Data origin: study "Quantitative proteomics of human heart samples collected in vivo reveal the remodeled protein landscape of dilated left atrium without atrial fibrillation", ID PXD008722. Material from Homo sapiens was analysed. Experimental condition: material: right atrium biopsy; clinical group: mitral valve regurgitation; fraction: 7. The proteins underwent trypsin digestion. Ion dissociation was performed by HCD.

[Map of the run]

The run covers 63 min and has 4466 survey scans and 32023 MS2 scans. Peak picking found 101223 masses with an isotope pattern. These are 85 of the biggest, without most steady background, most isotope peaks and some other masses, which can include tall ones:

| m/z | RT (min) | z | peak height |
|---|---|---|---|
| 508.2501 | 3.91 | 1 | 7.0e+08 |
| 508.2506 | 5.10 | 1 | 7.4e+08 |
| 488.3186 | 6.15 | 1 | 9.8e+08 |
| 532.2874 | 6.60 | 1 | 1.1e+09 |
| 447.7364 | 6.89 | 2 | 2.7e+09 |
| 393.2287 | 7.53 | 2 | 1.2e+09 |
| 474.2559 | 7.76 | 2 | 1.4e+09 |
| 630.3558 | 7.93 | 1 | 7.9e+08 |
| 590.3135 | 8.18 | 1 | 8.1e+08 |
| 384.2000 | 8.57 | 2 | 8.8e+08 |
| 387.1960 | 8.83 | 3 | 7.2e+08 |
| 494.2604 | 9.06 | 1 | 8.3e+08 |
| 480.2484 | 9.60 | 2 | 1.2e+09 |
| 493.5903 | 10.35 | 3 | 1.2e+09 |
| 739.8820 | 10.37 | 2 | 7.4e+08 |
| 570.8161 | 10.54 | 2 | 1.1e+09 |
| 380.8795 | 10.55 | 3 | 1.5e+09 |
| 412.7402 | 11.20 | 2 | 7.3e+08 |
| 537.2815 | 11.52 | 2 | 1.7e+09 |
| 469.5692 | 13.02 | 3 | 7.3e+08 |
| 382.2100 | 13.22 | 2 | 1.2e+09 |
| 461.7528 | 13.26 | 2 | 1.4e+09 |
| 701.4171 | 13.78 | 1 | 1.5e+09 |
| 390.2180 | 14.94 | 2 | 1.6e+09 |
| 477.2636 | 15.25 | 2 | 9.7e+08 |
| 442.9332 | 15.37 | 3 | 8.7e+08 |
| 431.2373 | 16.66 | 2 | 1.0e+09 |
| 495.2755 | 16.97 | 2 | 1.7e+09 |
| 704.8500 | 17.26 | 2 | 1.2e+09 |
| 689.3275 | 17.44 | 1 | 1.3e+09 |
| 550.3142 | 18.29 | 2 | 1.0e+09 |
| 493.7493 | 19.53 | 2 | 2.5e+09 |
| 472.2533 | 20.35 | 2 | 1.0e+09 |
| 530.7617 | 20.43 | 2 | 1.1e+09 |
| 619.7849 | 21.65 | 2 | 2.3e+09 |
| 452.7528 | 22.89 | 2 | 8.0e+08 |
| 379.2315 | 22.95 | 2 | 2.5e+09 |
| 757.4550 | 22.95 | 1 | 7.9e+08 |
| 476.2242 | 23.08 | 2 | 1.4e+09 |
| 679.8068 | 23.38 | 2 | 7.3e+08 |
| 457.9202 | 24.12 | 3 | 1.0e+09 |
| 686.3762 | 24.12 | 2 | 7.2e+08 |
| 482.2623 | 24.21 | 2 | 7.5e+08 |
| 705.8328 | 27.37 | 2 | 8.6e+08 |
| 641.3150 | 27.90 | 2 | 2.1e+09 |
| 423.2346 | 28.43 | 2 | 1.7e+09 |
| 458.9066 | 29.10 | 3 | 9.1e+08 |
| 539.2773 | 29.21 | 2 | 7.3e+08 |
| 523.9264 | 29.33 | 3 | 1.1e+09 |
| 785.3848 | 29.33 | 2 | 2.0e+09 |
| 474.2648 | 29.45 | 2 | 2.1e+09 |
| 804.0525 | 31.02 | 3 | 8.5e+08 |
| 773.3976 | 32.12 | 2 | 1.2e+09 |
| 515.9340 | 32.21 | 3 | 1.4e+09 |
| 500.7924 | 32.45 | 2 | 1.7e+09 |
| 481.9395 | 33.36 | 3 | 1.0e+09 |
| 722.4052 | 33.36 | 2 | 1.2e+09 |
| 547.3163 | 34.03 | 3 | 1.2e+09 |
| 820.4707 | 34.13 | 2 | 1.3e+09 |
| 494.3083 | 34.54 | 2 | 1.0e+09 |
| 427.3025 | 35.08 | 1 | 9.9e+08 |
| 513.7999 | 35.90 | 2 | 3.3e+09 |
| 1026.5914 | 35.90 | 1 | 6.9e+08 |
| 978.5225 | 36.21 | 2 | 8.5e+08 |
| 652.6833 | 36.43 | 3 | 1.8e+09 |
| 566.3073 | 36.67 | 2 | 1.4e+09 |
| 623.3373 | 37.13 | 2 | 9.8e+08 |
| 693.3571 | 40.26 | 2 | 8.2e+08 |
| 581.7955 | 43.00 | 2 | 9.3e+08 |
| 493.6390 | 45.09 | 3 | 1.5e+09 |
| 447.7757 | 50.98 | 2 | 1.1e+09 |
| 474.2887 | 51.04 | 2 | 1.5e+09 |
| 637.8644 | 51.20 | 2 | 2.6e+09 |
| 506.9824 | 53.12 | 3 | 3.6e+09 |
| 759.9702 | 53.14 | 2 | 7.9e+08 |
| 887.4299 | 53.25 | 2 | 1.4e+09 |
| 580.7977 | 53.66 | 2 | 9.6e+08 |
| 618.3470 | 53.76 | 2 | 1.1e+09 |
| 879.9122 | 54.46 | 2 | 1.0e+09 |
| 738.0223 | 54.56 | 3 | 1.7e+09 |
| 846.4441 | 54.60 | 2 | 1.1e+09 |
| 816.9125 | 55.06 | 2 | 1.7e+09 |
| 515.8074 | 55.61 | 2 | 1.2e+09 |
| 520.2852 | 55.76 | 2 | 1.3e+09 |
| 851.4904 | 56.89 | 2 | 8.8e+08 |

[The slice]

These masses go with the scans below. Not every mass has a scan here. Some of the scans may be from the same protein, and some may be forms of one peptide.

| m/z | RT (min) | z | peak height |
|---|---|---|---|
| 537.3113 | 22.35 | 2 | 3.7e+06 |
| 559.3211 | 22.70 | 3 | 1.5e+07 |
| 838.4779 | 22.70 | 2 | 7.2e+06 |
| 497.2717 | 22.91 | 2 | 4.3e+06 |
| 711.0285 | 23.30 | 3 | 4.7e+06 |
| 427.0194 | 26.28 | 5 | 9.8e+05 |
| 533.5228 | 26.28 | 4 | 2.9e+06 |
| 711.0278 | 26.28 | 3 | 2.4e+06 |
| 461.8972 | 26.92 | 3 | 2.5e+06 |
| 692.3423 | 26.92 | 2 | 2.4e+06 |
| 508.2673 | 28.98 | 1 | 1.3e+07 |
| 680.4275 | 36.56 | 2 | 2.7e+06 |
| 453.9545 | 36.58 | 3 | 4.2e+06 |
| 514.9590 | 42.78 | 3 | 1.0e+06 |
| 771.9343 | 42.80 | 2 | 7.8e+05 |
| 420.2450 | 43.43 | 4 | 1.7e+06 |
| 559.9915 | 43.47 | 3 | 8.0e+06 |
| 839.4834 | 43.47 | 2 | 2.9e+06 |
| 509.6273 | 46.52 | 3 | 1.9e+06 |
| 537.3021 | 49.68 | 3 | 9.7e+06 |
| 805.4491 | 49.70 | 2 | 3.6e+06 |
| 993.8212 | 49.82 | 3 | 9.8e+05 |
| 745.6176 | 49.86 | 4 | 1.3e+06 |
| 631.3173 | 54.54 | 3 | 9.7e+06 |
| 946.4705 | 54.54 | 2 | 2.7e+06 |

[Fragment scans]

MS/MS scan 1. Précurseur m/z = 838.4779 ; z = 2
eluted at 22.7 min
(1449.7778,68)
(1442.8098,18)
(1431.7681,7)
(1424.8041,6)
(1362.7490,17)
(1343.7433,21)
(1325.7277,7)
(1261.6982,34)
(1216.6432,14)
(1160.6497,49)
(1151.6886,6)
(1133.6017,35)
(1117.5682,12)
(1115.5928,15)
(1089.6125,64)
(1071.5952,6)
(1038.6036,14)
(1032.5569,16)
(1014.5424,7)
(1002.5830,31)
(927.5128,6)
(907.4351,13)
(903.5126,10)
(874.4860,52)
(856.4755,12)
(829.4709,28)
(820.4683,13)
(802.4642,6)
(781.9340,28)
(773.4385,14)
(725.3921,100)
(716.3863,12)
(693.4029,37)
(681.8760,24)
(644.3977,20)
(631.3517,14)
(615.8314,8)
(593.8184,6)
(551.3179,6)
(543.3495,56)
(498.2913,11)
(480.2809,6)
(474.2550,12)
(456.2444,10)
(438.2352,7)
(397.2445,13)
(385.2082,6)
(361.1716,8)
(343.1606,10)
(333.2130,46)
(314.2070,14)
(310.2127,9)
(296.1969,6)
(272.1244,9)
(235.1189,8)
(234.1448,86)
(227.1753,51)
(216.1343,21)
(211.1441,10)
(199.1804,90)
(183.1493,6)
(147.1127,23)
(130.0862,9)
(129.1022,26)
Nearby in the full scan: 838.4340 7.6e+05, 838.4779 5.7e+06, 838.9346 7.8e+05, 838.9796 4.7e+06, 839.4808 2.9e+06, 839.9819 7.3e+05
Peptide candidates:
1. IISTTASKTETPIVSK	high
From: Vesicle-associated membrane protein-associated protein B/C (VAPB, O95292)
Explained peaks: 147.1127 -> y1+ | 234.1448 -> y2+ | 333.2130 -> y3+ | 543.3495 -> y5+ | 644.3977 -> y6+ | 773.4385 -> y7+ | 874.4860 -> y8+ | 1002.5830 -> y9+ | 1089.6125 -> y10+ | 1160.6497 -> y11+ | 1261.6982 -> y12+ | 631.3517 -> y12++ | 1362.7490 -> y13+ | 681.8760 -> y13++ | 1449.7778 -> y14+ | 725.3921 -> y14++ | 781.9340 -> y15++ | 227.1753 -> b2+ | 314.2070 -> b3+ | 802.4642 -> b8+ | 903.5126 -> b9+ | 1032.5569 -> b10+ | 1133.6017 -> b11+ | 615.8314 -> b12++ | 1343.7433 -> b13+ | 1442.8098 -> b14+ | 129.1022 -> y1-H2O+ | 130.0862 -> y1-NH3+ | 216.1343 -> y2-H2O+ | 856.4755 -> y8-H2O+ | 1071.5952 -> y10-H2O+ | 1431.7681 -> y14-H2O+ | 716.3863 -> y14-H2O++ | 296.1969 -> b3-H2O+ | 397.2445 -> b4-H2O+ | 498.2913 -> b5-H2O+ | 1014.5424 -> b10-H2O+ | 1115.5928 -> b11-H2O+ | 1325.7277 -> b13-H2O+ | 1424.8041 -> b14-H2O+ | 199.1804 -> a2+ | 829.4709 -> parent-H2O++ | 183.1493 -> int(PI-CO) | 211.1441 -> int(PI) | 310.2127 -> int(PIV) | 361.1716 -> int(STTA)

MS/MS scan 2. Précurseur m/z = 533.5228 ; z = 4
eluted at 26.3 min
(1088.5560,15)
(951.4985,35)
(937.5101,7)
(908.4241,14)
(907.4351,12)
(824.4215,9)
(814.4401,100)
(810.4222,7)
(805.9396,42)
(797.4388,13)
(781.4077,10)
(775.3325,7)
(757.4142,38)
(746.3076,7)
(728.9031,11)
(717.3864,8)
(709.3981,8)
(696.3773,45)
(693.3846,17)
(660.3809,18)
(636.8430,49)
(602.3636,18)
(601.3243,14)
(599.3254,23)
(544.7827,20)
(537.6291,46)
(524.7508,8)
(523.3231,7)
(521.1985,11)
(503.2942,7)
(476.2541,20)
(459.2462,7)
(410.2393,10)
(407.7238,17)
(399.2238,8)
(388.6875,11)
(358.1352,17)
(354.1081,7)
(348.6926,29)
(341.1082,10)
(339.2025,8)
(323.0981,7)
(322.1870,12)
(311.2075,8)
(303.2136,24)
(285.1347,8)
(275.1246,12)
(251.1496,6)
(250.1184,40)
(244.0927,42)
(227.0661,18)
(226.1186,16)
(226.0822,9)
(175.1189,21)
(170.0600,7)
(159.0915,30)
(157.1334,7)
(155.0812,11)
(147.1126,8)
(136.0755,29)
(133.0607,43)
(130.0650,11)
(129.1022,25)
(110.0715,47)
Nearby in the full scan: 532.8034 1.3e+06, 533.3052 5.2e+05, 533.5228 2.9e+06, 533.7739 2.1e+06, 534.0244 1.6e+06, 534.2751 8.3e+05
Peptide candidates:
1. DQNYPGAIAIHHPN(+0.98)VAEKR	high
From: Protease 1 (P15636, Achromobacter lyticus), a common contaminant
Explained peaks: 175.1189 -> y1+ | 303.2136 -> y2+ | 503.2942 -> y4+ | 602.3636 -> y5+ | 717.3864 -> y6+ | 814.4401 -> y7+ | 407.7238 -> y7++ | 951.4985 -> y8+ | 476.2541 -> y8++ | 1088.5560 -> y9+ | 544.7827 -> y9++ | 601.3243 -> y10++ | 636.8430 -> y11++ | 693.3846 -> y12++ | 728.9031 -> y13++ | 757.4142 -> y14++ | 805.9396 -> y15++ | 537.6291 -> y15+++ | 244.0927 -> b2+ | 358.1352 -> b3+ | 521.1985 -> b4+ | 746.3076 -> b7+ | 226.0822 -> b2-H2O+ | 227.0661 -> b2-NH3+ | 341.1082 -> b3-NH3+ | 155.0812 -> int(PG) | 226.1186 -> int(PGA) | 251.1496 -> int(IH) | 275.1246 -> int(HH) | 322.1870 -> int(AIH) | 339.2025 -> int(PGAI) | 410.2393 -> int(PGAIA) | 459.2462 -> int(AIHH) | 523.3231 -> int(PGAIAI) | 110.0715 -> immonium H | 136.0755 -> immonium Y

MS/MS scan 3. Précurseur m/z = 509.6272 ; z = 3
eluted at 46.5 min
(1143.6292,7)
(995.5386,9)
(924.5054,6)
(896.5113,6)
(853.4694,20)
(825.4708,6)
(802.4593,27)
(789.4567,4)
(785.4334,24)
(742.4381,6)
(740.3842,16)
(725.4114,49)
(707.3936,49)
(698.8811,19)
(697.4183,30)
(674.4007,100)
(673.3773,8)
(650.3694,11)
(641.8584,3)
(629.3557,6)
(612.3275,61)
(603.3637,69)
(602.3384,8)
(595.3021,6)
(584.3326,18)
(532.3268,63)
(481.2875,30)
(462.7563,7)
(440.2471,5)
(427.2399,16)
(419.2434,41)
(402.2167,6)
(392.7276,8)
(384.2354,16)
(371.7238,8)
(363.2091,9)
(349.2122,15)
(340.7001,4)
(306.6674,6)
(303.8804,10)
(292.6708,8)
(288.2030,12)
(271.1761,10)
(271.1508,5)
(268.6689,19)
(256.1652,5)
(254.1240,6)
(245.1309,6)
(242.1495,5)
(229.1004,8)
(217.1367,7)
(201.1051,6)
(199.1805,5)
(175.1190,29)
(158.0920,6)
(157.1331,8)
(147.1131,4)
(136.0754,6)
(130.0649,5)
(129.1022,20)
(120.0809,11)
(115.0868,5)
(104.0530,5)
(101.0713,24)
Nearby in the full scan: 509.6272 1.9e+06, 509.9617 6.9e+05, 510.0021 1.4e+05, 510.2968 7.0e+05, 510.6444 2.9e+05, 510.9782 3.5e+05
Peptide candidates:
1. INRPMLQAALMLR	high
From: Bifunctional epoxide hydrolase 2 (EPHX2, P34913)
Explained peaks: 175.1190 -> y1+ | 288.2030 -> y2+ | 419.2434 -> y3+ | 532.3268 -> y4+ | 603.3637 -> y5+ | 674.4007 -> y6+ | 802.4593 -> y7+ | 1143.6292 -> y10+ | 650.3694 -> y11++ | 707.3936 -> y12++ | 384.2354 -> b3+ | 481.2875 -> b4+ | 612.3275 -> b5+ | 306.6674 -> b5++ | 725.4114 -> b6+ | 363.2091 -> b6++ | 853.4694 -> b7+ | 427.2399 -> b7++ | 924.5054 -> b8+ | 462.7563 -> b8++ | 995.5386 -> b9+ | 158.0920 -> y1-NH3+ | 271.1761 -> y2-NH3+ | 402.2167 -> y3-NH3+ | 785.4334 -> y7-NH3+ | 641.8584 -> y11-NH3++ | 698.8811 -> y12-NH3++ | 595.3021 -> b5-NH3+ | 584.3326 -> a5+ | 697.4183 -> a6+ | 825.4708 -> a7+ | 896.5113 -> a8+ | 201.1051 -> int(PM-CO) | 217.1367 -> int(ML-CO) | 229.1004 -> int(PM) | 242.1495 -> int(LQ) | 245.1309 -> int(ML) | 256.1652 -> int(AAL) | 271.1508 -> int(NR) | 101.0713 -> immonium Q | 104.0530 -> immonium M

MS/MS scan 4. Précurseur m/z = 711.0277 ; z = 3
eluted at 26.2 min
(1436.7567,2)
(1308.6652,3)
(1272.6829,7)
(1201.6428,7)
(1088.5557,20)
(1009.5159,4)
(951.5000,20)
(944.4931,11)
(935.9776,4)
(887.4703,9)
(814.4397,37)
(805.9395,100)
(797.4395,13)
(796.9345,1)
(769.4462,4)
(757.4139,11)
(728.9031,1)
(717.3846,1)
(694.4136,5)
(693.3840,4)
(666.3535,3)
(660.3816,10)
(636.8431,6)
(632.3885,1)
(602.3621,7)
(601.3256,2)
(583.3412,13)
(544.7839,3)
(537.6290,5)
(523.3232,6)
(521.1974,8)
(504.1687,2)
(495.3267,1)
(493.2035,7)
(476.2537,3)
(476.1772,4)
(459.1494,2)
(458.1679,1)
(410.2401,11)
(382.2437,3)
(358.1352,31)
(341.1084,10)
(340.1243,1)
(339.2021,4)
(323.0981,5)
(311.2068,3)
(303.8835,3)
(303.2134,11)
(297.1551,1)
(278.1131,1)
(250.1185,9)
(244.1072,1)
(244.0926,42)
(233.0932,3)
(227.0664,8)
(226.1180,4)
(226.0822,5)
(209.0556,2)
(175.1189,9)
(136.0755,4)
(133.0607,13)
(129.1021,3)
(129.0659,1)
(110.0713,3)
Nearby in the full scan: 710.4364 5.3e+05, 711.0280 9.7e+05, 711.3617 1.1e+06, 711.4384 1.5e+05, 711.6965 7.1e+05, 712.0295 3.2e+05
The same neutral mass as scan 2, in a different charge state and at about the same time. Shared peaks include that scan's y9+, y9++, y10++, y11++, y12++, y13++, y14++ and y15++.
Peptide candidates:
1. DQNYPGAIAIHHPN(+0.98)VAEKR	high
From: Protease 1 (P15636, Achromobacter lyticus), a common contaminant
Explained peaks: 175.1189 -> y1+ | 303.2134 -> y2+ | 602.3621 -> y5+ | 717.3846 -> y6+ | 814.4397 -> y7+ | 951.5000 -> y8+ | 476.2537 -> y8++ | 1088.5557 -> y9+ | 544.7839 -> y9++ | 1201.6428 -> y10+ | 601.3256 -> y10++ | 1272.6829 -> y11+ | 636.8431 -> y11++ | 693.3840 -> y12++ | 728.9031 -> y13++ | 757.4139 -> y14++ | 805.9395 -> y15++ | 887.4703 -> y16++ | 944.4931 -> y17++ | 244.0926 -> b2+ | 358.1352 -> b3+ | 521.1974 -> b4+ | 796.9345 -> y15-H2O++ | 935.9776 -> y17-NH3++ | 226.0822 -> b2-H2O+ | 227.0664 -> b2-NH3+ | 340.1243 -> b3-H2O+ | 341.1084 -> b3-NH3+ | 504.1687 -> b4-NH3+ | 493.2035 -> a4+ | 129.0659 -> int(GA) | 226.1180 -> int(PGA) | 250.1185 -> int(NY-CO) | 278.1131 -> int(NY) | 339.2021 -> int(PGAI) | 410.2401 -> int(PGAIA) | 523.3232 -> int(PGAIAI) | 110.0713 -> immonium H | 136.0755 -> immonium Y

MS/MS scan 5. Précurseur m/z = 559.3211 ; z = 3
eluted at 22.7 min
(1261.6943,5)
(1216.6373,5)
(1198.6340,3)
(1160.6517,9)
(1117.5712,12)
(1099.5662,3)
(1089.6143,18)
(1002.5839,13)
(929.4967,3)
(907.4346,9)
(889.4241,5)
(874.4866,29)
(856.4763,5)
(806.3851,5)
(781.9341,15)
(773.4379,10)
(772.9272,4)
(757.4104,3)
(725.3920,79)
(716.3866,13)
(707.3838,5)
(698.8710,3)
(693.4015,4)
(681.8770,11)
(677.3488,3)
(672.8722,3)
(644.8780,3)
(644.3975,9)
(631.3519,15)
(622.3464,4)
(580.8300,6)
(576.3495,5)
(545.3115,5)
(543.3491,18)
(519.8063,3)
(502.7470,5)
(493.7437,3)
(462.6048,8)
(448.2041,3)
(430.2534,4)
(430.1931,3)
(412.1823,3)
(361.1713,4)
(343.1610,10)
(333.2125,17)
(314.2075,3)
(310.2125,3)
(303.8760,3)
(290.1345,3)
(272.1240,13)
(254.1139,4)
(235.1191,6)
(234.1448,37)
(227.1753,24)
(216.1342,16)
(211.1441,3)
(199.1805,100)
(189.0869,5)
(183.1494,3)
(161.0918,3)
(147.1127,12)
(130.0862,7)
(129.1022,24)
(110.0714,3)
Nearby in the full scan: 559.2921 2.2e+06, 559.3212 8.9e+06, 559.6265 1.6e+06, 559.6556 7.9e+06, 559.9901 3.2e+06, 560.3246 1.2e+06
Same neutral mass as scan 1, in a different charge state and at about the same time. The peaks in common include that scan's y9+, y10+, y11+, y12+, y12++, y13++, y14++ and y15++.
Peptide candidates:
1. IISTTASKTETPIVSK	high
From: Vesicle-associated membrane protein-associated protein B/C (VAPB, O95292)
Explained peaks: 147.1127 -> y1+ | 234.1448 -> y2+ | 333.2125 -> y3+ | 543.3491 -> y5+ | 644.3975 -> y6+ | 773.4379 -> y7+ | 874.4866 -> y8+ | 1002.5839 -> y9+ | 1089.6143 -> y10+ | 545.3115 -> y10++ | 1160.6517 -> y11+ | 580.8300 -> y11++ | 1261.6943 -> y12+ | 631.3519 -> y12++ | 681.8770 -> y13++ | 725.3920 -> y14++ | 781.9341 -> y15++ | 227.1753 -> b2+ | 314.2075 -> b3+ | 129.1022 -> y1-H2O+ | 130.0862 -> y1-NH3+ | 216.1342 -> y2-H2O+ | 856.4763 -> y8-H2O+ | 622.3464 -> y12-H2O++ | 672.8722 -> y13-H2O++ | 716.3866 -> y14-H2O++ | 772.9272 -> y15-H2O++ | 199.1805 -> a2+ | 161.0918 -> int(ST-CO) | 183.1494 -> int(PI-CO) | 189.0869 -> int(ST) | 211.1441 -> int(PI) | 272.1240 -> int(STT-H2O) | 290.1345 -> int(STT) | 310.2125 -> int(PIV) | 361.1713 -> int(STTA)

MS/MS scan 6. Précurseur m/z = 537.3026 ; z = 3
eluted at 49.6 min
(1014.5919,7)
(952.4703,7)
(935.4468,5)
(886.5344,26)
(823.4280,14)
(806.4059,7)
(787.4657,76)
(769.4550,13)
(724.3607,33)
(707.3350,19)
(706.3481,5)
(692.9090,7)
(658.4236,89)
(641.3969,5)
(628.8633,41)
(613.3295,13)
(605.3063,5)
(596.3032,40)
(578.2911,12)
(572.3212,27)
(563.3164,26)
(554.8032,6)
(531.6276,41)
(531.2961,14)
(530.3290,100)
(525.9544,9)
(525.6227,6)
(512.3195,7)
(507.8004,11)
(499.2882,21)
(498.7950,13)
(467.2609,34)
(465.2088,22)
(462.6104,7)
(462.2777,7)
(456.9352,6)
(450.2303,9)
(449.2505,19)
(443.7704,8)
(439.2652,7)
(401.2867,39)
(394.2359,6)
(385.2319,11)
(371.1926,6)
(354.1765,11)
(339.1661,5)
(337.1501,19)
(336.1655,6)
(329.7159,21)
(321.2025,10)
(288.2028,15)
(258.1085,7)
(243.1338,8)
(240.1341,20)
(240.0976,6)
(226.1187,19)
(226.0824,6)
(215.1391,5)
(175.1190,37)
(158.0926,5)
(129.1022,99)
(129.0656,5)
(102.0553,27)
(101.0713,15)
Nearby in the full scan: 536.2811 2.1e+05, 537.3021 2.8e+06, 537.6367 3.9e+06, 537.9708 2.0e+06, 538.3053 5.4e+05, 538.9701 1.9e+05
Peptide candidates:
1. (-17.03)-QNKLEQVEKELLR	high
From: ATP synthase peripheral stalk subunit OSCP, mitochondrial (ATP5PO, P48047)
Explained peaks: 175.1190 -> y1+ | 288.2028 -> y2+ | 401.2867 -> y3+ | 530.3290 -> y4+ | 658.4236 -> y5+ | 329.7159 -> y5++ | 787.4657 -> y6+ | 394.2359 -> y6++ | 886.5344 -> y7+ | 443.7704 -> y7++ | 1014.5919 -> y8+ | 507.8004 -> y8++ | 572.3212 -> y9++ | 628.8633 -> y10++ | 692.9090 -> y11++ | 462.2777 -> y11+++ | 226.0824 -> b2+ | 354.1765 -> b3+ | 467.2609 -> b4+ | 596.3032 -> b5+ | 724.3607 -> b6+ | 823.4280 -> b7+ | 952.4703 -> b8+ | 605.3063 -> b10++ | 158.0926 -> y1-NH3+ | 512.3195 -> y4-H2O+ | 641.3969 -> y5-NH3+ | 321.2025 -> y5-NH3++ | 769.4550 -> y6-H2O+ | 385.2319 -> y6-H2O++ | 498.7950 -> y8-H2O++ | 499.2882 -> y8-NH3++ | 563.3164 -> y9-H2O++ | 336.1655 -> b3-H2O+ | 337.1501 -> b3-NH3+ | 449.2505 -> b4-H2O+ | 450.2303 -> b4-NH3+ | 578.2911 -> b5-H2O+ | 706.3481 -> b6-H2O+ | 707.3350 -> b6-NH3+ | 806.4059 -> b7-NH3+ | 935.4468 -> b8-NH3+ | 439.2652 -> a4+ | 531.2961 -> parent-H2O+++ | 531.6276 -> parent-NH3+++ | 215.1391 -> int(LE-CO) | 240.0976 -> int(EQ-H2O) | 243.1338 -> int(LE) | 258.1085 -> int(EQ) | 371.1926 -> int(LEQ) | 101.0713 -> immonium Q | 102.0553 -> immonium E | 462.6104 -> y11+++ M+1

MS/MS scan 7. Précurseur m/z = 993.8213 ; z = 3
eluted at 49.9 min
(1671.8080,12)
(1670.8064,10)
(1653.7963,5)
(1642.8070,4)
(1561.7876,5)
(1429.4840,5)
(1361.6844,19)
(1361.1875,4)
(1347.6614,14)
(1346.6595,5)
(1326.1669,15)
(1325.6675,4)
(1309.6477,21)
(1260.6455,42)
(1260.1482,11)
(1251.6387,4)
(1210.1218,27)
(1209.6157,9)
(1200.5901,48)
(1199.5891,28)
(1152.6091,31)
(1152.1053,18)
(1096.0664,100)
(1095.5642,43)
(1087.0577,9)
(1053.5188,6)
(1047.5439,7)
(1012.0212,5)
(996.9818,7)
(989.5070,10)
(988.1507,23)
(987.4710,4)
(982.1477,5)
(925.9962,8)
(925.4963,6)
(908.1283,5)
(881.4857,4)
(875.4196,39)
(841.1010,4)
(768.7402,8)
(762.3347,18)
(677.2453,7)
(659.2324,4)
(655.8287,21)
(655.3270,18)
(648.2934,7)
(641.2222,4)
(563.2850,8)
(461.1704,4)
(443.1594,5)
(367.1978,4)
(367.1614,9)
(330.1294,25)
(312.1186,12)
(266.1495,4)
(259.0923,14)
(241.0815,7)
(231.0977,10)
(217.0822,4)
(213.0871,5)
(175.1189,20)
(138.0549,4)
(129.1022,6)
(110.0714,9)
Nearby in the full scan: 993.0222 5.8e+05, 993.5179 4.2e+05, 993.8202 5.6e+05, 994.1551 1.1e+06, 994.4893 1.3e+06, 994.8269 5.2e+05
Peptide candidates:
1. EEAMTDLPAGDRLTGIPSHILNSSPSDR	high
From: Death domain-containing protein CRADD (CRADD, P78560)
Explained peaks: 175.1189 -> y1+ | 648.2934 -> y6+ | 762.3347 -> y7+ | 875.4196 -> y8+ | 563.2850 -> y10++ | 1309.6477 -> y12+ | 655.3270 -> y12++ | 925.4963 -> y17++ | 1095.5642 -> y21++ | 1152.1053 -> y22++ | 1209.6157 -> y23++ | 1260.1482 -> y24++ | 1325.6675 -> y25++ | 1361.1875 -> y26++ | 259.0923 -> b2+ | 330.1294 -> b3+ | 461.1704 -> b4+ | 677.2453 -> b6+ | 1670.8064 -> b16+ | 1087.0577 -> y21-NH3++ | 1251.6387 -> y24-NH3++ | 241.0815 -> b2-H2O+ | 312.1186 -> b3-H2O+ | 443.1594 -> b4-H2O+ | 659.2324 -> b6-H2O+ | 987.4710 -> b19-H2O++ | 231.0977 -> a2+ | 1642.8070 -> a16+ | 988.1507 -> parent-NH3+++ | 217.0822 -> int(TD) | 110.0714 -> immonium H | 655.8287 -> y12++ M+1 | 925.9962 -> y17++ M+1 | 1096.0664 -> y21++ M+1 | 1152.6091 -> y22++ M+1 | 1671.8080 -> b16+ M+1

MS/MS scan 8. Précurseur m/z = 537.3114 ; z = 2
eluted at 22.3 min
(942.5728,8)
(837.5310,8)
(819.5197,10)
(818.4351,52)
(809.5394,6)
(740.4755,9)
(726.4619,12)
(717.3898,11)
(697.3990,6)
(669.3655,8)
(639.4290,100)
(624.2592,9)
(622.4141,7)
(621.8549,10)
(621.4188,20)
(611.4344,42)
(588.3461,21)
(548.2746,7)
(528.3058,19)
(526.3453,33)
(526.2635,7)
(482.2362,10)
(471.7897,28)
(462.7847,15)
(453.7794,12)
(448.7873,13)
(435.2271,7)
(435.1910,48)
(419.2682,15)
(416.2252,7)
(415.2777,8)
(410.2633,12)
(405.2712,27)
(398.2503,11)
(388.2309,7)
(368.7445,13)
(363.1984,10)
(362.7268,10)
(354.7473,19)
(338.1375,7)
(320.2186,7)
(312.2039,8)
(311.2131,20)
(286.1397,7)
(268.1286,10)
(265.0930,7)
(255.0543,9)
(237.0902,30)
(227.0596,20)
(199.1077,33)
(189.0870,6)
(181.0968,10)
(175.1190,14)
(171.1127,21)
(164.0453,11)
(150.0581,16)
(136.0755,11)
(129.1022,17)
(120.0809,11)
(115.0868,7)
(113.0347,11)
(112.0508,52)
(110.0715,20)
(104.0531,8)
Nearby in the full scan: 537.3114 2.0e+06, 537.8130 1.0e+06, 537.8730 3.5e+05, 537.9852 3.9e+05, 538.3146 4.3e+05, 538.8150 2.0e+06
Peptide candidates:
1. RLQKLPTSM	high
From: COX assembly mitochondrial protein homolog (CMC1, Q7Z7K0)
Explained peaks: 150.0581 -> y1+ | 237.0902 -> y2+ | 338.1375 -> y3+ | 435.1910 -> y4+ | 548.2746 -> y5+ | 398.2503 -> b3+ | 526.3453 -> b4+ | 639.4290 -> b5+ | 320.2186 -> b5++ | 368.7445 -> b6++ | 837.5310 -> b7+ | 419.2682 -> b7++ | 462.7847 -> b8++ | 621.4188 -> b5-H2O+ | 311.2131 -> b5-H2O++ | 819.5197 -> b7-H2O+ | 410.2633 -> b7-H2O++ | 453.7794 -> b8-H2O++ | 611.4344 -> a5+ | 809.5394 -> a7+ | 528.3058 -> parent-H2O++ | 268.1286 -> int(PTS-H2O) | 286.1397 -> int(PTS) | 104.0531 -> immonium M

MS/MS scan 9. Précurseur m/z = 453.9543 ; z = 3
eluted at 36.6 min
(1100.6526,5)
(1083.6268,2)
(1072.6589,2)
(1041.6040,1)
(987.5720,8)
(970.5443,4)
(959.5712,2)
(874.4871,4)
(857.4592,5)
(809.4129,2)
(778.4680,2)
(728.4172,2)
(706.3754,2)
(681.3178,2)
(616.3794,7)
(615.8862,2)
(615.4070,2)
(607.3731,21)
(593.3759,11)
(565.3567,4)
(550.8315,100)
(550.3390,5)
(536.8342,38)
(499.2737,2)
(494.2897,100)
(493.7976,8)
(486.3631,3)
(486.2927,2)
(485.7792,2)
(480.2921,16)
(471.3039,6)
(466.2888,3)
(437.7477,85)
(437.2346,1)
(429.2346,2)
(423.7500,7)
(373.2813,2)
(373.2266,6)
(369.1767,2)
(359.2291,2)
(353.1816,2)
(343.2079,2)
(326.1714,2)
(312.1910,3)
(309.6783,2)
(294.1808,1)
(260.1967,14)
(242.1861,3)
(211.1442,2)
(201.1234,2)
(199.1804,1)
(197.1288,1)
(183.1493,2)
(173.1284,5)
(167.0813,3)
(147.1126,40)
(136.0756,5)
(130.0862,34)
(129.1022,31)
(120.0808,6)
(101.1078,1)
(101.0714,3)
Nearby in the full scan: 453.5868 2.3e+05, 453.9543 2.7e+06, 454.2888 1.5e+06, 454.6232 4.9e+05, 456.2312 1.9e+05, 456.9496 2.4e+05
Peptide candidates:
1. RRLGVYELLLK	high
From: Inter-alpha-trypsin inhibitor heavy chain H4 (ITIH4, Q14624)
Explained peaks: 147.1126 -> y1+ | 260.1967 -> y2+ | 373.2813 -> y3+ | 486.3631 -> y4+ | 615.4070 -> y5+ | 778.4680 -> y6+ | 312.1910 -> y8+++ | 373.2266 -> b6++ | 874.4871 -> b7+ | 437.7477 -> b7++ | 987.5720 -> b8+ | 494.2897 -> b8++ | 1100.6526 -> b9+ | 550.8315 -> b9++ | 607.3731 -> b10++ | 129.1022 -> y1-H2O+ | 130.0862 -> y1-NH3+ | 242.1861 -> y2-H2O+ | 593.3759 -> y10-H2O++ | 466.2888 -> b4-NH3+ | 565.3567 -> b5-NH3+ | 728.4172 -> b6-NH3+ | 857.4592 -> b7-NH3+ | 429.2346 -> b7-NH3++ | 970.5443 -> b8-NH3+ | 485.7792 -> b8-NH3++ | 1083.6268 -> b9-NH3+ | 959.5712 -> a8+ | 1072.6589 -> a9+ | 101.1078 -> immonium K | 136.0756 -> immonium Y

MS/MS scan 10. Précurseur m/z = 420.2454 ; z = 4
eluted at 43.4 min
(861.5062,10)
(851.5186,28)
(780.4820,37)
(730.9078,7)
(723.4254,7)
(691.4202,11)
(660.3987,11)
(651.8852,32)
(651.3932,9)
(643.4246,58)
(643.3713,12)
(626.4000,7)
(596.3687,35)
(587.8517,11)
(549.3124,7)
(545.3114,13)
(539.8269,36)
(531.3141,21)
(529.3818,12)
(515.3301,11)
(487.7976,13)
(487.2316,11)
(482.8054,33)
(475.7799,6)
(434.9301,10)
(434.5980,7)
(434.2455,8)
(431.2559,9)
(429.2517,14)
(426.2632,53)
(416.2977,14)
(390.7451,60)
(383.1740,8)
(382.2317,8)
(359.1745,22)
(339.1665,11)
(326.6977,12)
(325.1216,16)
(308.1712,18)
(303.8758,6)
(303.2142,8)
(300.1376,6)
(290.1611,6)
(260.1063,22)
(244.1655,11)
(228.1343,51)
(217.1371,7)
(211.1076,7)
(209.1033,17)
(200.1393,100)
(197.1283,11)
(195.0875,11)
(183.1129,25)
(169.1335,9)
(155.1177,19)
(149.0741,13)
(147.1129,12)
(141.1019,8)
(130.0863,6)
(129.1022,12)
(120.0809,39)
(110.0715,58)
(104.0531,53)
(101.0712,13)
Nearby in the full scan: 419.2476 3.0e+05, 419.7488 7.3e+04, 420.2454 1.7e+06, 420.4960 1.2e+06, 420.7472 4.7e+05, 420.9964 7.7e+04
Peptide candidates:
1. NLMQLNLAHNILRK	high
From: Prolargin (PRELP, P51888)
Explained peaks: 147.1129 -> y1+ | 303.2142 -> y2+ | 416.2977 -> y3+ | 529.3818 -> y4+ | 643.4246 -> y5+ | 780.4820 -> y6+ | 390.7451 -> y6++ | 851.5186 -> y7+ | 426.2632 -> y7++ | 482.8054 -> y8++ | 539.8269 -> y9++ | 596.3687 -> y10++ | 660.3987 -> y11++ | 228.1343 -> b2+ | 359.1745 -> b3+ | 487.2316 -> b4+ | 129.1022 -> y1-H2O+ | 130.0863 -> y1-NH3+ | 626.4000 -> y5-NH3+ | 382.2317 -> y6-NH3++ | 531.3141 -> y9-NH3++ | 587.8517 -> y10-NH3++ | 651.8852 -> y11-NH3++ | 211.1076 -> b2-NH3+ | 200.1393 -> a2+ | 209.1033 -> int(AH) | 260.1063 -> int(MQ) | 101.0712 -> immonium Q | 104.0531 -> immonium M | 110.0715 -> immonium H

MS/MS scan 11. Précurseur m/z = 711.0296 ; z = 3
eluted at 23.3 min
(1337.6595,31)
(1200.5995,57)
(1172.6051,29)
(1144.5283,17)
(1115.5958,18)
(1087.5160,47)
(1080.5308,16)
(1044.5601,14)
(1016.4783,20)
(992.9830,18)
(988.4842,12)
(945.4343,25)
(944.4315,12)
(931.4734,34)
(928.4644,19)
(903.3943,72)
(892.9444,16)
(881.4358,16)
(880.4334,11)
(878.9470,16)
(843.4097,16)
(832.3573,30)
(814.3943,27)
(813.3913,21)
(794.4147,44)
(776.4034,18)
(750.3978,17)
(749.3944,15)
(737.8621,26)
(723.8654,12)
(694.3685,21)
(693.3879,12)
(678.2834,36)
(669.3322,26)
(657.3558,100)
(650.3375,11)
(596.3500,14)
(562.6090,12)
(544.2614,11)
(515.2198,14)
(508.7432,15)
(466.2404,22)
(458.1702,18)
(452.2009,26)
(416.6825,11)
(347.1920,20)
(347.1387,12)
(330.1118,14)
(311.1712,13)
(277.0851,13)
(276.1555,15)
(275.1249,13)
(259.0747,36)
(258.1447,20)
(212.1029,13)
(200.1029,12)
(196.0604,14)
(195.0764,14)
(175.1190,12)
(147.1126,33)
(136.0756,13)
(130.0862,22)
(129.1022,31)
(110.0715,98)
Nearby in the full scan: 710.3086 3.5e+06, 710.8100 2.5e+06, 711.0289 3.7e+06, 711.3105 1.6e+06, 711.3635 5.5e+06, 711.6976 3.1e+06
Peptide candidates:
1. RDQN(+0.98)YPGAIAIHHPNVAEK	medium
2. RDQ(+0.98)NYPGAIAIHHPNVAEK	very low
From: Protease 1 (P15636, Achromobacter lyticus), a common contaminant
Explained peaks, taking the likeliest candidate: 147.1126 -> y1+ | 276.1555 -> y2+ | 347.1920 -> y3+ | 657.3558 -> y6+ | 794.4147 -> y7+ | 931.4734 -> y8+ | 466.2404 -> y8++ | 1044.5601 -> y9+ | 1115.5958 -> y10+ | 515.2198 -> b4+ | 678.2834 -> b5+ | 832.3573 -> b7+ | 416.6825 -> b7++ | 903.3943 -> b8+ | 452.2009 -> b8++ | 1016.4783 -> b9+ | 508.7432 -> b9++ | 1087.5160 -> b10+ | 544.2614 -> b10++ | 1200.5995 -> b11+ | 1337.6595 -> b12+ | 669.3322 -> b12++ | 737.8621 -> b13++ | 843.4097 -> b15++ | 892.9444 -> b16++ | 928.4644 -> b17++ | 992.9830 -> b18++ | 129.1022 -> y1-H2O+ | 130.0862 -> y1-NH3+ | 258.1447 -> y2-H2O+ | 776.4034 -> y7-H2O+ | 988.4842 -> a9+ | 1172.6051 -> a11+ | 212.1029 -> int(PN) | 275.1249 -> int(HH) | 311.1712 -> int(PNV) | 110.0715 -> immonium H | 136.0756 -> immonium Y

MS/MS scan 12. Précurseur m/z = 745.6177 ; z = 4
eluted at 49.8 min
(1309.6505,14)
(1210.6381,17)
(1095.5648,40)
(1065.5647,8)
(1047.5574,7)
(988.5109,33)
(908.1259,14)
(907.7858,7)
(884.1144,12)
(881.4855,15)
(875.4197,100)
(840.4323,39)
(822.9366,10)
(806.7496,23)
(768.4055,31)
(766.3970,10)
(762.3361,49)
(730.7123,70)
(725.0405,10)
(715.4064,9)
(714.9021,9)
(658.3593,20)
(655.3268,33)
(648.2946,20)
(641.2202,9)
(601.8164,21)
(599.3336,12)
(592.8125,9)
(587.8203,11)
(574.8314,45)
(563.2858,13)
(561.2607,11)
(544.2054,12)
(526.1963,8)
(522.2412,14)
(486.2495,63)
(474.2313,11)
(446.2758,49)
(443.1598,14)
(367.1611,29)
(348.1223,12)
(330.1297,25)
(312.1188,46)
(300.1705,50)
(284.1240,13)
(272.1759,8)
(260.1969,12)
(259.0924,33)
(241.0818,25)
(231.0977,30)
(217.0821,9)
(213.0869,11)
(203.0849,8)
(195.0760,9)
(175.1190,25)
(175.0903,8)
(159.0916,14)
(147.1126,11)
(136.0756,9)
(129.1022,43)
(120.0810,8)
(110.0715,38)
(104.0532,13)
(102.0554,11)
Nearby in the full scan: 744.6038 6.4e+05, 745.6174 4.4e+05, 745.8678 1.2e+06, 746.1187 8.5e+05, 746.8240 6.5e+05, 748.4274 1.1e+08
Same neutral mass as scan 7, in a different charge state and at about the same time. Recurring here: that scan's y1+, y6+, y7+, y8+, y10++, y12+, y12++ and y21++.
Peptide candidates:
1. EEAMTDLPAGDRLTGIPSHILNSSPSDR	high
From: Death domain-containing protein CRADD (CRADD, P78560)
Explained peaks: 175.1190 -> y1+ | 474.2313 -> y4+ | 561.2607 -> y5+ | 648.2946 -> y6+ | 762.3361 -> y7+ | 875.4197 -> y8+ | 988.5109 -> y9+ | 563.2858 -> y10++ | 1309.6505 -> y12+ | 655.3268 -> y12++ | 1095.5648 -> y21++ | 730.7123 -> y21+++ | 768.4055 -> y22+++ | 806.7496 -> y23+++ | 840.4323 -> y24+++ | 884.1144 -> y25+++ | 907.7858 -> y26+++ | 259.0924 -> b2+ | 330.1297 -> b3+ | 241.0818 -> b2-H2O+ | 312.1188 -> b3-H2O+ | 443.1598 -> b4-H2O+ | 544.2054 -> b5-H2O+ | 102.0554 -> a1+ | 231.0977 -> a2+ | 175.0903 -> int(AM-CO) | 203.0849 -> int(AM) | 217.0821 -> int(TD) | 348.1223 -> int(MTD) | 104.0532 -> immonium M | 110.0715 -> immonium H | 908.1259 -> y26+++ M+1

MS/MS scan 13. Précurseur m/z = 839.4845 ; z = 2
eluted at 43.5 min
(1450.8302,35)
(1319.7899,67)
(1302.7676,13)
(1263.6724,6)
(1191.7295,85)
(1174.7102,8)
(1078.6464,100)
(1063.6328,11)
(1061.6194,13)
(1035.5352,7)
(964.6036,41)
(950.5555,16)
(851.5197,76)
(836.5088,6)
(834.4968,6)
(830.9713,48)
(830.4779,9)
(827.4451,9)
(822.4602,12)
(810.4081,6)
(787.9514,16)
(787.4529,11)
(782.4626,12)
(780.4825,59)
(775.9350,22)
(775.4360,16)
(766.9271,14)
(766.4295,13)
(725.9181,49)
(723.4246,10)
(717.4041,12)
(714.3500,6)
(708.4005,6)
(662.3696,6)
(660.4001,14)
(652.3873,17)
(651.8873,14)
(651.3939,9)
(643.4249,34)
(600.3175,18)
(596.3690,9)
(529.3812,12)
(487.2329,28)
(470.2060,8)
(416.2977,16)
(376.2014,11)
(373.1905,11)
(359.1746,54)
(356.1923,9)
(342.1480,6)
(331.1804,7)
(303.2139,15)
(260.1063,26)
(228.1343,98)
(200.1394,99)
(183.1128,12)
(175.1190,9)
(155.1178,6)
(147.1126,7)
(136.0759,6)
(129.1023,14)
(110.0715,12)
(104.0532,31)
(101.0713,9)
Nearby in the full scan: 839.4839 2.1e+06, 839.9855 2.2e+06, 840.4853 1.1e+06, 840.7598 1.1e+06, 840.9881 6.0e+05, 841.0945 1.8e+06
The same neutral mass as scan 10, at another charge and at about the same time. Recurring here: scan 10's y2+, y3+, y4+, y5+, y6+, y7+, y10++ and y11++.
Peptide candidates:
1. NLMQLNLAHNILRK	high
From: Prolargin (PRELP, P51888)
Explained peaks: 147.1126 -> y1+ | 303.2139 -> y2+ | 416.2977 -> y3+ | 529.3812 -> y4+ | 643.4249 -> y5+ | 780.4825 -> y6+ | 851.5197 -> y7+ | 964.6036 -> y8+ | 1078.6464 -> y9+ | 1191.7295 -> y10+ | 596.3690 -> y10++ | 1319.7899 -> y11+ | 660.4001 -> y11++ | 1450.8302 -> y12+ | 725.9181 -> y12++ | 782.4626 -> y13++ | 228.1343 -> b2+ | 359.1746 -> b3+ | 487.2329 -> b4+ | 600.3175 -> b5+ | 827.4451 -> b7+ | 1035.5352 -> b9+ | 766.4295 -> b13++ | 129.1023 -> y1-H2O+ | 834.4968 -> y7-NH3+ | 1061.6194 -> y9-NH3+ | 1174.7102 -> y10-NH3+ | 1302.7676 -> y11-NH3+ | 651.8873 -> y11-NH3++ | 717.4041 -> y12-NH3++ | 342.1480 -> b3-NH3+ | 470.2060 -> b4-NH3+ | 200.1394 -> a2+ | 331.1804 -> a3+ | 830.4779 -> parent-H2O++ | 830.9713 -> parent-NH3++ | 260.1063 -> int(MQ) | 356.1923 -> int(QLN) | 373.1905 -> int(LMQ) | 101.0713 -> immonium Q | 104.0532 -> immonium M | 110.0715 -> immonium H | 652.3873 -> y11-NH3++ M+1 | 766.9271 -> b13++ M+1

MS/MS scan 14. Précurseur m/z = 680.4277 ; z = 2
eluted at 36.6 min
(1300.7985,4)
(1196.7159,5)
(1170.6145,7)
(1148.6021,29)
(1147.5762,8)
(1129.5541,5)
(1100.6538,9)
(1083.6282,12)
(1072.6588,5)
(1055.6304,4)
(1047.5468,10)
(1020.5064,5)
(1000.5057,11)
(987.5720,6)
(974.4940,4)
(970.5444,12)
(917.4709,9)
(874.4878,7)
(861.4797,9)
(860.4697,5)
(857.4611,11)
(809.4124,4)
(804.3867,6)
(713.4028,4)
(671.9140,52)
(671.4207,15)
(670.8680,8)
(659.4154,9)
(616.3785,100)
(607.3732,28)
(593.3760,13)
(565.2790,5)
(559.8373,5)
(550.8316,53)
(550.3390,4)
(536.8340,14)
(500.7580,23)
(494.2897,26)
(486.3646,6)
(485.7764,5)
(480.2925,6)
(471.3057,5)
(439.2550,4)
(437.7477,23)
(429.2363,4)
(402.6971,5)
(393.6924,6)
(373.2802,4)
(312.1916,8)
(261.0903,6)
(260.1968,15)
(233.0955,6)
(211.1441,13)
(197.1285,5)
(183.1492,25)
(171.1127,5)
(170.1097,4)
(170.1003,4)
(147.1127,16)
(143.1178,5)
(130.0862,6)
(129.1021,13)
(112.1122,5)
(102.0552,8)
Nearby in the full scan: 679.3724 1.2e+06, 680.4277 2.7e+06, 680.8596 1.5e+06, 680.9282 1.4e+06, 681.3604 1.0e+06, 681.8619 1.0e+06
The same neutral mass as scan 9, at another charge and at about the same time. The peaks in common include that scan's b8++, b9+, b9++, b10++, y1+, y2+, y3+ and y4+.
Peptide candidates:
1. RRLGVYELLLK	fairly high
From: Inter-alpha-trypsin inhibitor heavy chain H4 (ITIH4, Q14624)
Explained peaks: 147.1127 -> y1+ | 260.1968 -> y2+ | 373.2802 -> y3+ | 486.3646 -> y4+ | 874.4878 -> b7+ | 437.7477 -> b7++ | 987.5720 -> b8+ | 494.2897 -> b8++ | 1100.6538 -> b9+ | 550.8316 -> b9++ | 607.3732 -> b10++ | 129.1021 -> y1-H2O+ | 130.0862 -> y1-NH3+ | 593.3760 -> y10-H2O++ | 857.4611 -> b7-NH3+ | 429.2363 -> b7-NH3++ | 970.5444 -> b8-NH3+ | 485.7764 -> b8-NH3++ | 1083.6282 -> b9-NH3+ | 1196.7159 -> b10-NH3+ | 1072.6588 -> a9+ | 671.4207 -> parent-H2O++ | 671.9140 -> parent-NH3++ | 143.1178 -> int(LG-CO) | 171.1127 -> int(LG) | 102.0552 -> immonium E

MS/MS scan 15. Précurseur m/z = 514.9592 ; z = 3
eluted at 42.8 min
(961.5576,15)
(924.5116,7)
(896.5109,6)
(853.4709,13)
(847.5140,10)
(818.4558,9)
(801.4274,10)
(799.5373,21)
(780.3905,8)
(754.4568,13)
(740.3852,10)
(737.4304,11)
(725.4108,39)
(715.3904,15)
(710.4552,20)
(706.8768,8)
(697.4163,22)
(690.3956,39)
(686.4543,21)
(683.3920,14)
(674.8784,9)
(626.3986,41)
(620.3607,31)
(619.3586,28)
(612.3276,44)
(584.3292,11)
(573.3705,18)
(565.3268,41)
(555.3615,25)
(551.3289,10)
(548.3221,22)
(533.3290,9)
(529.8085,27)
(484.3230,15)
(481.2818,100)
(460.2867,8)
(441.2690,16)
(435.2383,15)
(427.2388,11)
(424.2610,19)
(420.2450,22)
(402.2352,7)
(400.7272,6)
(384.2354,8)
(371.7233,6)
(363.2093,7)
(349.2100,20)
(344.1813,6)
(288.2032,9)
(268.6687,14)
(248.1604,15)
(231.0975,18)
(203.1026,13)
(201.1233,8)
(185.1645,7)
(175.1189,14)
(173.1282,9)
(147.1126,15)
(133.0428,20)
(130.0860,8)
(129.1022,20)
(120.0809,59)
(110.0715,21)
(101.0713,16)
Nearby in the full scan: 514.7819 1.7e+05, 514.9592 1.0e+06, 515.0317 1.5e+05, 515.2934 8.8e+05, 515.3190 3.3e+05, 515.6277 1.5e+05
Compared with scan 3, the neutral mass is about 16.00 Da heavier. Recurring here: that scan's b5+, b6+, b6++, b7+, b7++, b8+, y1+ and y2+. Moved by the same mass: that scan's y3+ to 435.2383, y4+ to 548.3221, y5+ to 619.3586, y6+ to 690.3956, y7+ to 818.4558.
Peptide candidates:
1. INRPMLQAALM(+15.99)LR	high
From: Bifunctional epoxide hydrolase 2 (EPHX2, P34913)
Explained peaks: 175.1189 -> y1+ | 288.2032 -> y2+ | 435.2383 -> y3+ | 548.3221 -> y4+ | 619.3586 -> y5+ | 690.3956 -> y6+ | 818.4558 -> y7+ | 715.3904 -> y12++ | 384.2354 -> b3+ | 612.3276 -> b5+ | 725.4108 -> b6+ | 363.2093 -> b6++ | 853.4709 -> b7+ | 427.2388 -> b7++ | 924.5116 -> b8+ | 484.3230 -> y4-CH4SO+ | 555.3615 -> y5-CH4SO+ | 626.3986 -> y6-CH4SO+ | 754.4568 -> y7-CH4SO+ | 801.4274 -> y7-NH3+ | 683.3920 -> y12-CH4SO++ | 706.8768 -> y12-NH3++ | 584.3292 -> a5+ | 697.4163 -> a6+ | 896.5109 -> a8+ | 101.0713 -> immonium Q

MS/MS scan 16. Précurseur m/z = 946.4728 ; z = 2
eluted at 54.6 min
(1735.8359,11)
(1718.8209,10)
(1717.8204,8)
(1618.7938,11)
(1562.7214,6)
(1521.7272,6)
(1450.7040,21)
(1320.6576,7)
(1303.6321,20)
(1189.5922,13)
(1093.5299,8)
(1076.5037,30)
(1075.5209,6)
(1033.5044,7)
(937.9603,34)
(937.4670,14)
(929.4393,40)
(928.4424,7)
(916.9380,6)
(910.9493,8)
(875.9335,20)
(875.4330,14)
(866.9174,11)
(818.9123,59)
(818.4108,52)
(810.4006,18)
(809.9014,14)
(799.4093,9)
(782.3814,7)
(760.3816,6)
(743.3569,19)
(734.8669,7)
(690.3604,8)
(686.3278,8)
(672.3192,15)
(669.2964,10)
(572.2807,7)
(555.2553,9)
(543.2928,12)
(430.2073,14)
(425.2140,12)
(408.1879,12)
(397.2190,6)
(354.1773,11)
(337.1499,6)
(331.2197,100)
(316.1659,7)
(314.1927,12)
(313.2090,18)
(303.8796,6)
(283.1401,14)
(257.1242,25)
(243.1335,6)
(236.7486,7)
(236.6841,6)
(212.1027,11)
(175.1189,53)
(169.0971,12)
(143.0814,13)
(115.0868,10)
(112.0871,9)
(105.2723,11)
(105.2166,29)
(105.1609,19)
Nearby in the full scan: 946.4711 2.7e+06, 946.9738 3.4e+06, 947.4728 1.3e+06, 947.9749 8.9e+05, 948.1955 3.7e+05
Peptide candidates:
1. AANPAFNLFWAGWDRR	high
From: Protease 1 (P15636, Achromobacter lyticus), a common contaminant
Explained peaks: 175.1189 -> y1+ | 331.2197 -> y2+ | 760.3816 -> y6+ | 1093.5299 -> y8+ | 1320.6576 -> y10+ | 818.4108 -> y13++ | 875.4330 -> y14++ | 910.9493 -> y15++ | 143.0814 -> b2+ | 257.1242 -> b3+ | 354.1773 -> b4+ | 425.2140 -> b5+ | 572.2807 -> b6+ | 686.3278 -> b7+ | 799.4093 -> b8+ | 1717.8204 -> b15+ | 313.2090 -> y2-H2O+ | 314.1927 -> y2-NH3+ | 672.3192 -> y5-NH3+ | 743.3569 -> y6-NH3+ | 1075.5209 -> y8-H2O+ | 1076.5037 -> y8-NH3+ | 1189.5922 -> y9-NH3+ | 1303.6321 -> y10-NH3+ | 1450.7040 -> y11-NH3+ | 1521.7272 -> y12-NH3+ | 1618.7938 -> y13-NH3+ | 809.9014 -> y13-NH3++ | 866.9174 -> y14-NH3++ | 337.1499 -> b4-NH3+ | 408.1879 -> b5-NH3+ | 555.2553 -> b6-NH3+ | 669.2964 -> b7-NH3+ | 782.3814 -> b8-NH3+ | 115.0868 -> a2+ | 397.2190 -> a5+ | 937.4670 -> parent-H2O++ | 937.9603 -> parent-NH3++ | 169.0971 -> int(PA) | 212.1027 -> int(NP) | 283.1401 -> int(ANP) | 316.1659 -> int(PAF) | 430.2073 -> int(NPAF) | 543.2928 -> int(PAFNL) | 690.3604 -> int(PAFNLF) | 112.0871 -> immonium R-NH3 | 810.4006 -> y13-NH3++ M+1 | 818.9123 -> y13++ M+1 | 875.9335 -> y14++ M+1 | 1718.8209 -> b15+ M+1

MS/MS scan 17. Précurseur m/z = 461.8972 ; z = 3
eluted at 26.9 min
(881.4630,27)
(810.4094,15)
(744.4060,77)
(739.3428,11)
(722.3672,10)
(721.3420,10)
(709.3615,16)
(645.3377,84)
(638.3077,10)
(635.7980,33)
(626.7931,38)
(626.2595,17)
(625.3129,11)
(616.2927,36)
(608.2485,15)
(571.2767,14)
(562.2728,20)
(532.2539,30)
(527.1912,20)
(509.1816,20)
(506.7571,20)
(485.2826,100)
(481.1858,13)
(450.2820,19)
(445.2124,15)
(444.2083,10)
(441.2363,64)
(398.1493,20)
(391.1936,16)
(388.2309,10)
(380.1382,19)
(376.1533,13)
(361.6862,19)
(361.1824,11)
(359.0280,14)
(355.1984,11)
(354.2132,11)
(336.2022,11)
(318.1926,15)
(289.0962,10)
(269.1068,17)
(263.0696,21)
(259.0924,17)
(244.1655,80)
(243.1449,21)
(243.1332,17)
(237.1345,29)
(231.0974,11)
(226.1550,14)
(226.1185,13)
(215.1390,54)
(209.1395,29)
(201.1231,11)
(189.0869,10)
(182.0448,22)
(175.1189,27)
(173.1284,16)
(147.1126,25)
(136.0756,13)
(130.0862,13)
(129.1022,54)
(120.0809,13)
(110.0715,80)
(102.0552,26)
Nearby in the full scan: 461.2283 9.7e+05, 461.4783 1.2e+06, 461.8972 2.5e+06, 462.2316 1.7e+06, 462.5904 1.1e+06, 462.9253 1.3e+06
Peptide candidates:
1. LEEMHVLC(+57.02)QPK	high
From: EGF domain-specific O-linked N-acetylglucosamine transferase (EOGT, Q5NDL2)
Explained peaks: 147.1126 -> y1+ | 244.1655 -> y2+ | 532.2539 -> y4+ | 645.3377 -> y5+ | 744.4060 -> y6+ | 881.4630 -> y7+ | 441.2363 -> y7++ | 506.7571 -> y8++ | 571.2767 -> y9++ | 635.7980 -> y10++ | 243.1332 -> b2+ | 739.3428 -> b6+ | 129.1022 -> y1-H2O+ | 130.0862 -> y1-NH3+ | 226.1550 -> y2-H2O+ | 354.2132 -> y3-H2O+ | 355.1984 -> y3-NH3+ | 562.2728 -> y9-H2O++ | 626.7931 -> y10-H2O++ | 215.1390 -> a2+ | 209.1395 -> int(HV-CO) | 226.1185 -> int(QP) | 231.0974 -> int(EE-CO) | 237.1345 -> int(HV) | 259.0924 -> int(EE) | 269.1068 -> int(MH) | 289.0962 -> int(C(+57.02)Q) | 380.1382 -> int(EMH-H2O) | 398.1493 -> int(EMH) | 527.1912 -> int(EEMH) | 102.0552 -> immonium E | 110.0715 -> immonium H

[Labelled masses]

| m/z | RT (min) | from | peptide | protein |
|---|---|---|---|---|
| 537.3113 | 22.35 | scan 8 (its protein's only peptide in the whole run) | RLQKLPTSM | CMC1 (rests on one peptide) |
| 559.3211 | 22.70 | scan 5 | IISTTASKTETPIVSK | VAPB |
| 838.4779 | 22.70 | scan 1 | IISTTASKTETPIVSK | VAPB |
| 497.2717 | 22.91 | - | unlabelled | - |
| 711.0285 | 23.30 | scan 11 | RDQN(+0.98)YPGAIAIHHPNVAEK (site uncertain) | Protease 1 (P15636) of Achromobacter lyticus, a contaminant |
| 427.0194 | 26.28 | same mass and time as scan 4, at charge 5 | DQNYPGAIAIHHPN(+0.98)VAEKR | Protease 1 (P15636) of Achromobacter lyticus, a contaminant |
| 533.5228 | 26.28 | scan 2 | DQNYPGAIAIHHPN(+0.98)VAEKR | Protease 1 (P15636) of Achromobacter lyticus, a contaminant |
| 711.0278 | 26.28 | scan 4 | DQNYPGAIAIHHPN(+0.98)VAEKR | Protease 1 (P15636) of Achromobacter lyticus, a contaminant |
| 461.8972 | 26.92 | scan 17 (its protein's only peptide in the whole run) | LEEMHVLC(+57.02)QPK | EOGT (rests on one peptide) |
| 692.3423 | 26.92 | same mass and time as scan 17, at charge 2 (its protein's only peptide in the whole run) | LEEMHVLC(+57.02)QPK | EOGT (rests on one peptide) |
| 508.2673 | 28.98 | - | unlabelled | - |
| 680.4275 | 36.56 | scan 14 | RRLGVYELLLK | ITIH4 |
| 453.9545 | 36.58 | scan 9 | RRLGVYELLLK | ITIH4 |
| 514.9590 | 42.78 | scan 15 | INRPMLQAALM(+15.99)LR | EPHX2 |
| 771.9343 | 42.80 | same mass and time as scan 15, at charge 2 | INRPMLQAALM(+15.99)LR | EPHX2 |
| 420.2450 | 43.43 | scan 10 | NLMQLNLAHNILRK | PRELP |
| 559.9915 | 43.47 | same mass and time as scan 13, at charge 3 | NLMQLNLAHNILRK | PRELP |
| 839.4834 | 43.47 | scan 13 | NLMQLNLAHNILRK | PRELP |
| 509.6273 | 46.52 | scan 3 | INRPMLQAALMLR | EPHX2 |
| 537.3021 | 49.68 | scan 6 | (-17.03)-QNKLEQVEKELLR | ATP5PO |
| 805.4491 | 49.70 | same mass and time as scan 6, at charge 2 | (-17.03)-QNKLEQVEKELLR | ATP5PO |
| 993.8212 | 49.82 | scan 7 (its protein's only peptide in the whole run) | EEAMTDLPAGDRLTGIPSHILNSSPSDR | CRADD (rests on one peptide) |
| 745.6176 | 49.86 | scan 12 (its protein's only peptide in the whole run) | EEAMTDLPAGDRLTGIPSHILNSSPSDR | CRADD (rests on one peptide) |
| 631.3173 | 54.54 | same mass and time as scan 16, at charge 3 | AANPAFNLFWAGWDRR | Protease 1 (P15636) of Achromobacter lyticus, a contaminant |
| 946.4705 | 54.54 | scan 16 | AANPAFNLFWAGWDRR | Protease 1 (P15636) of Achromobacter lyticus, a contaminant |

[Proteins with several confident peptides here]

- Scans 2, 4, 11 and 16: 3 peptides of Protease 1 (P15636, Achromobacter lyticus), a common contaminant. These scans cover residues 327-361 of its 653 residues.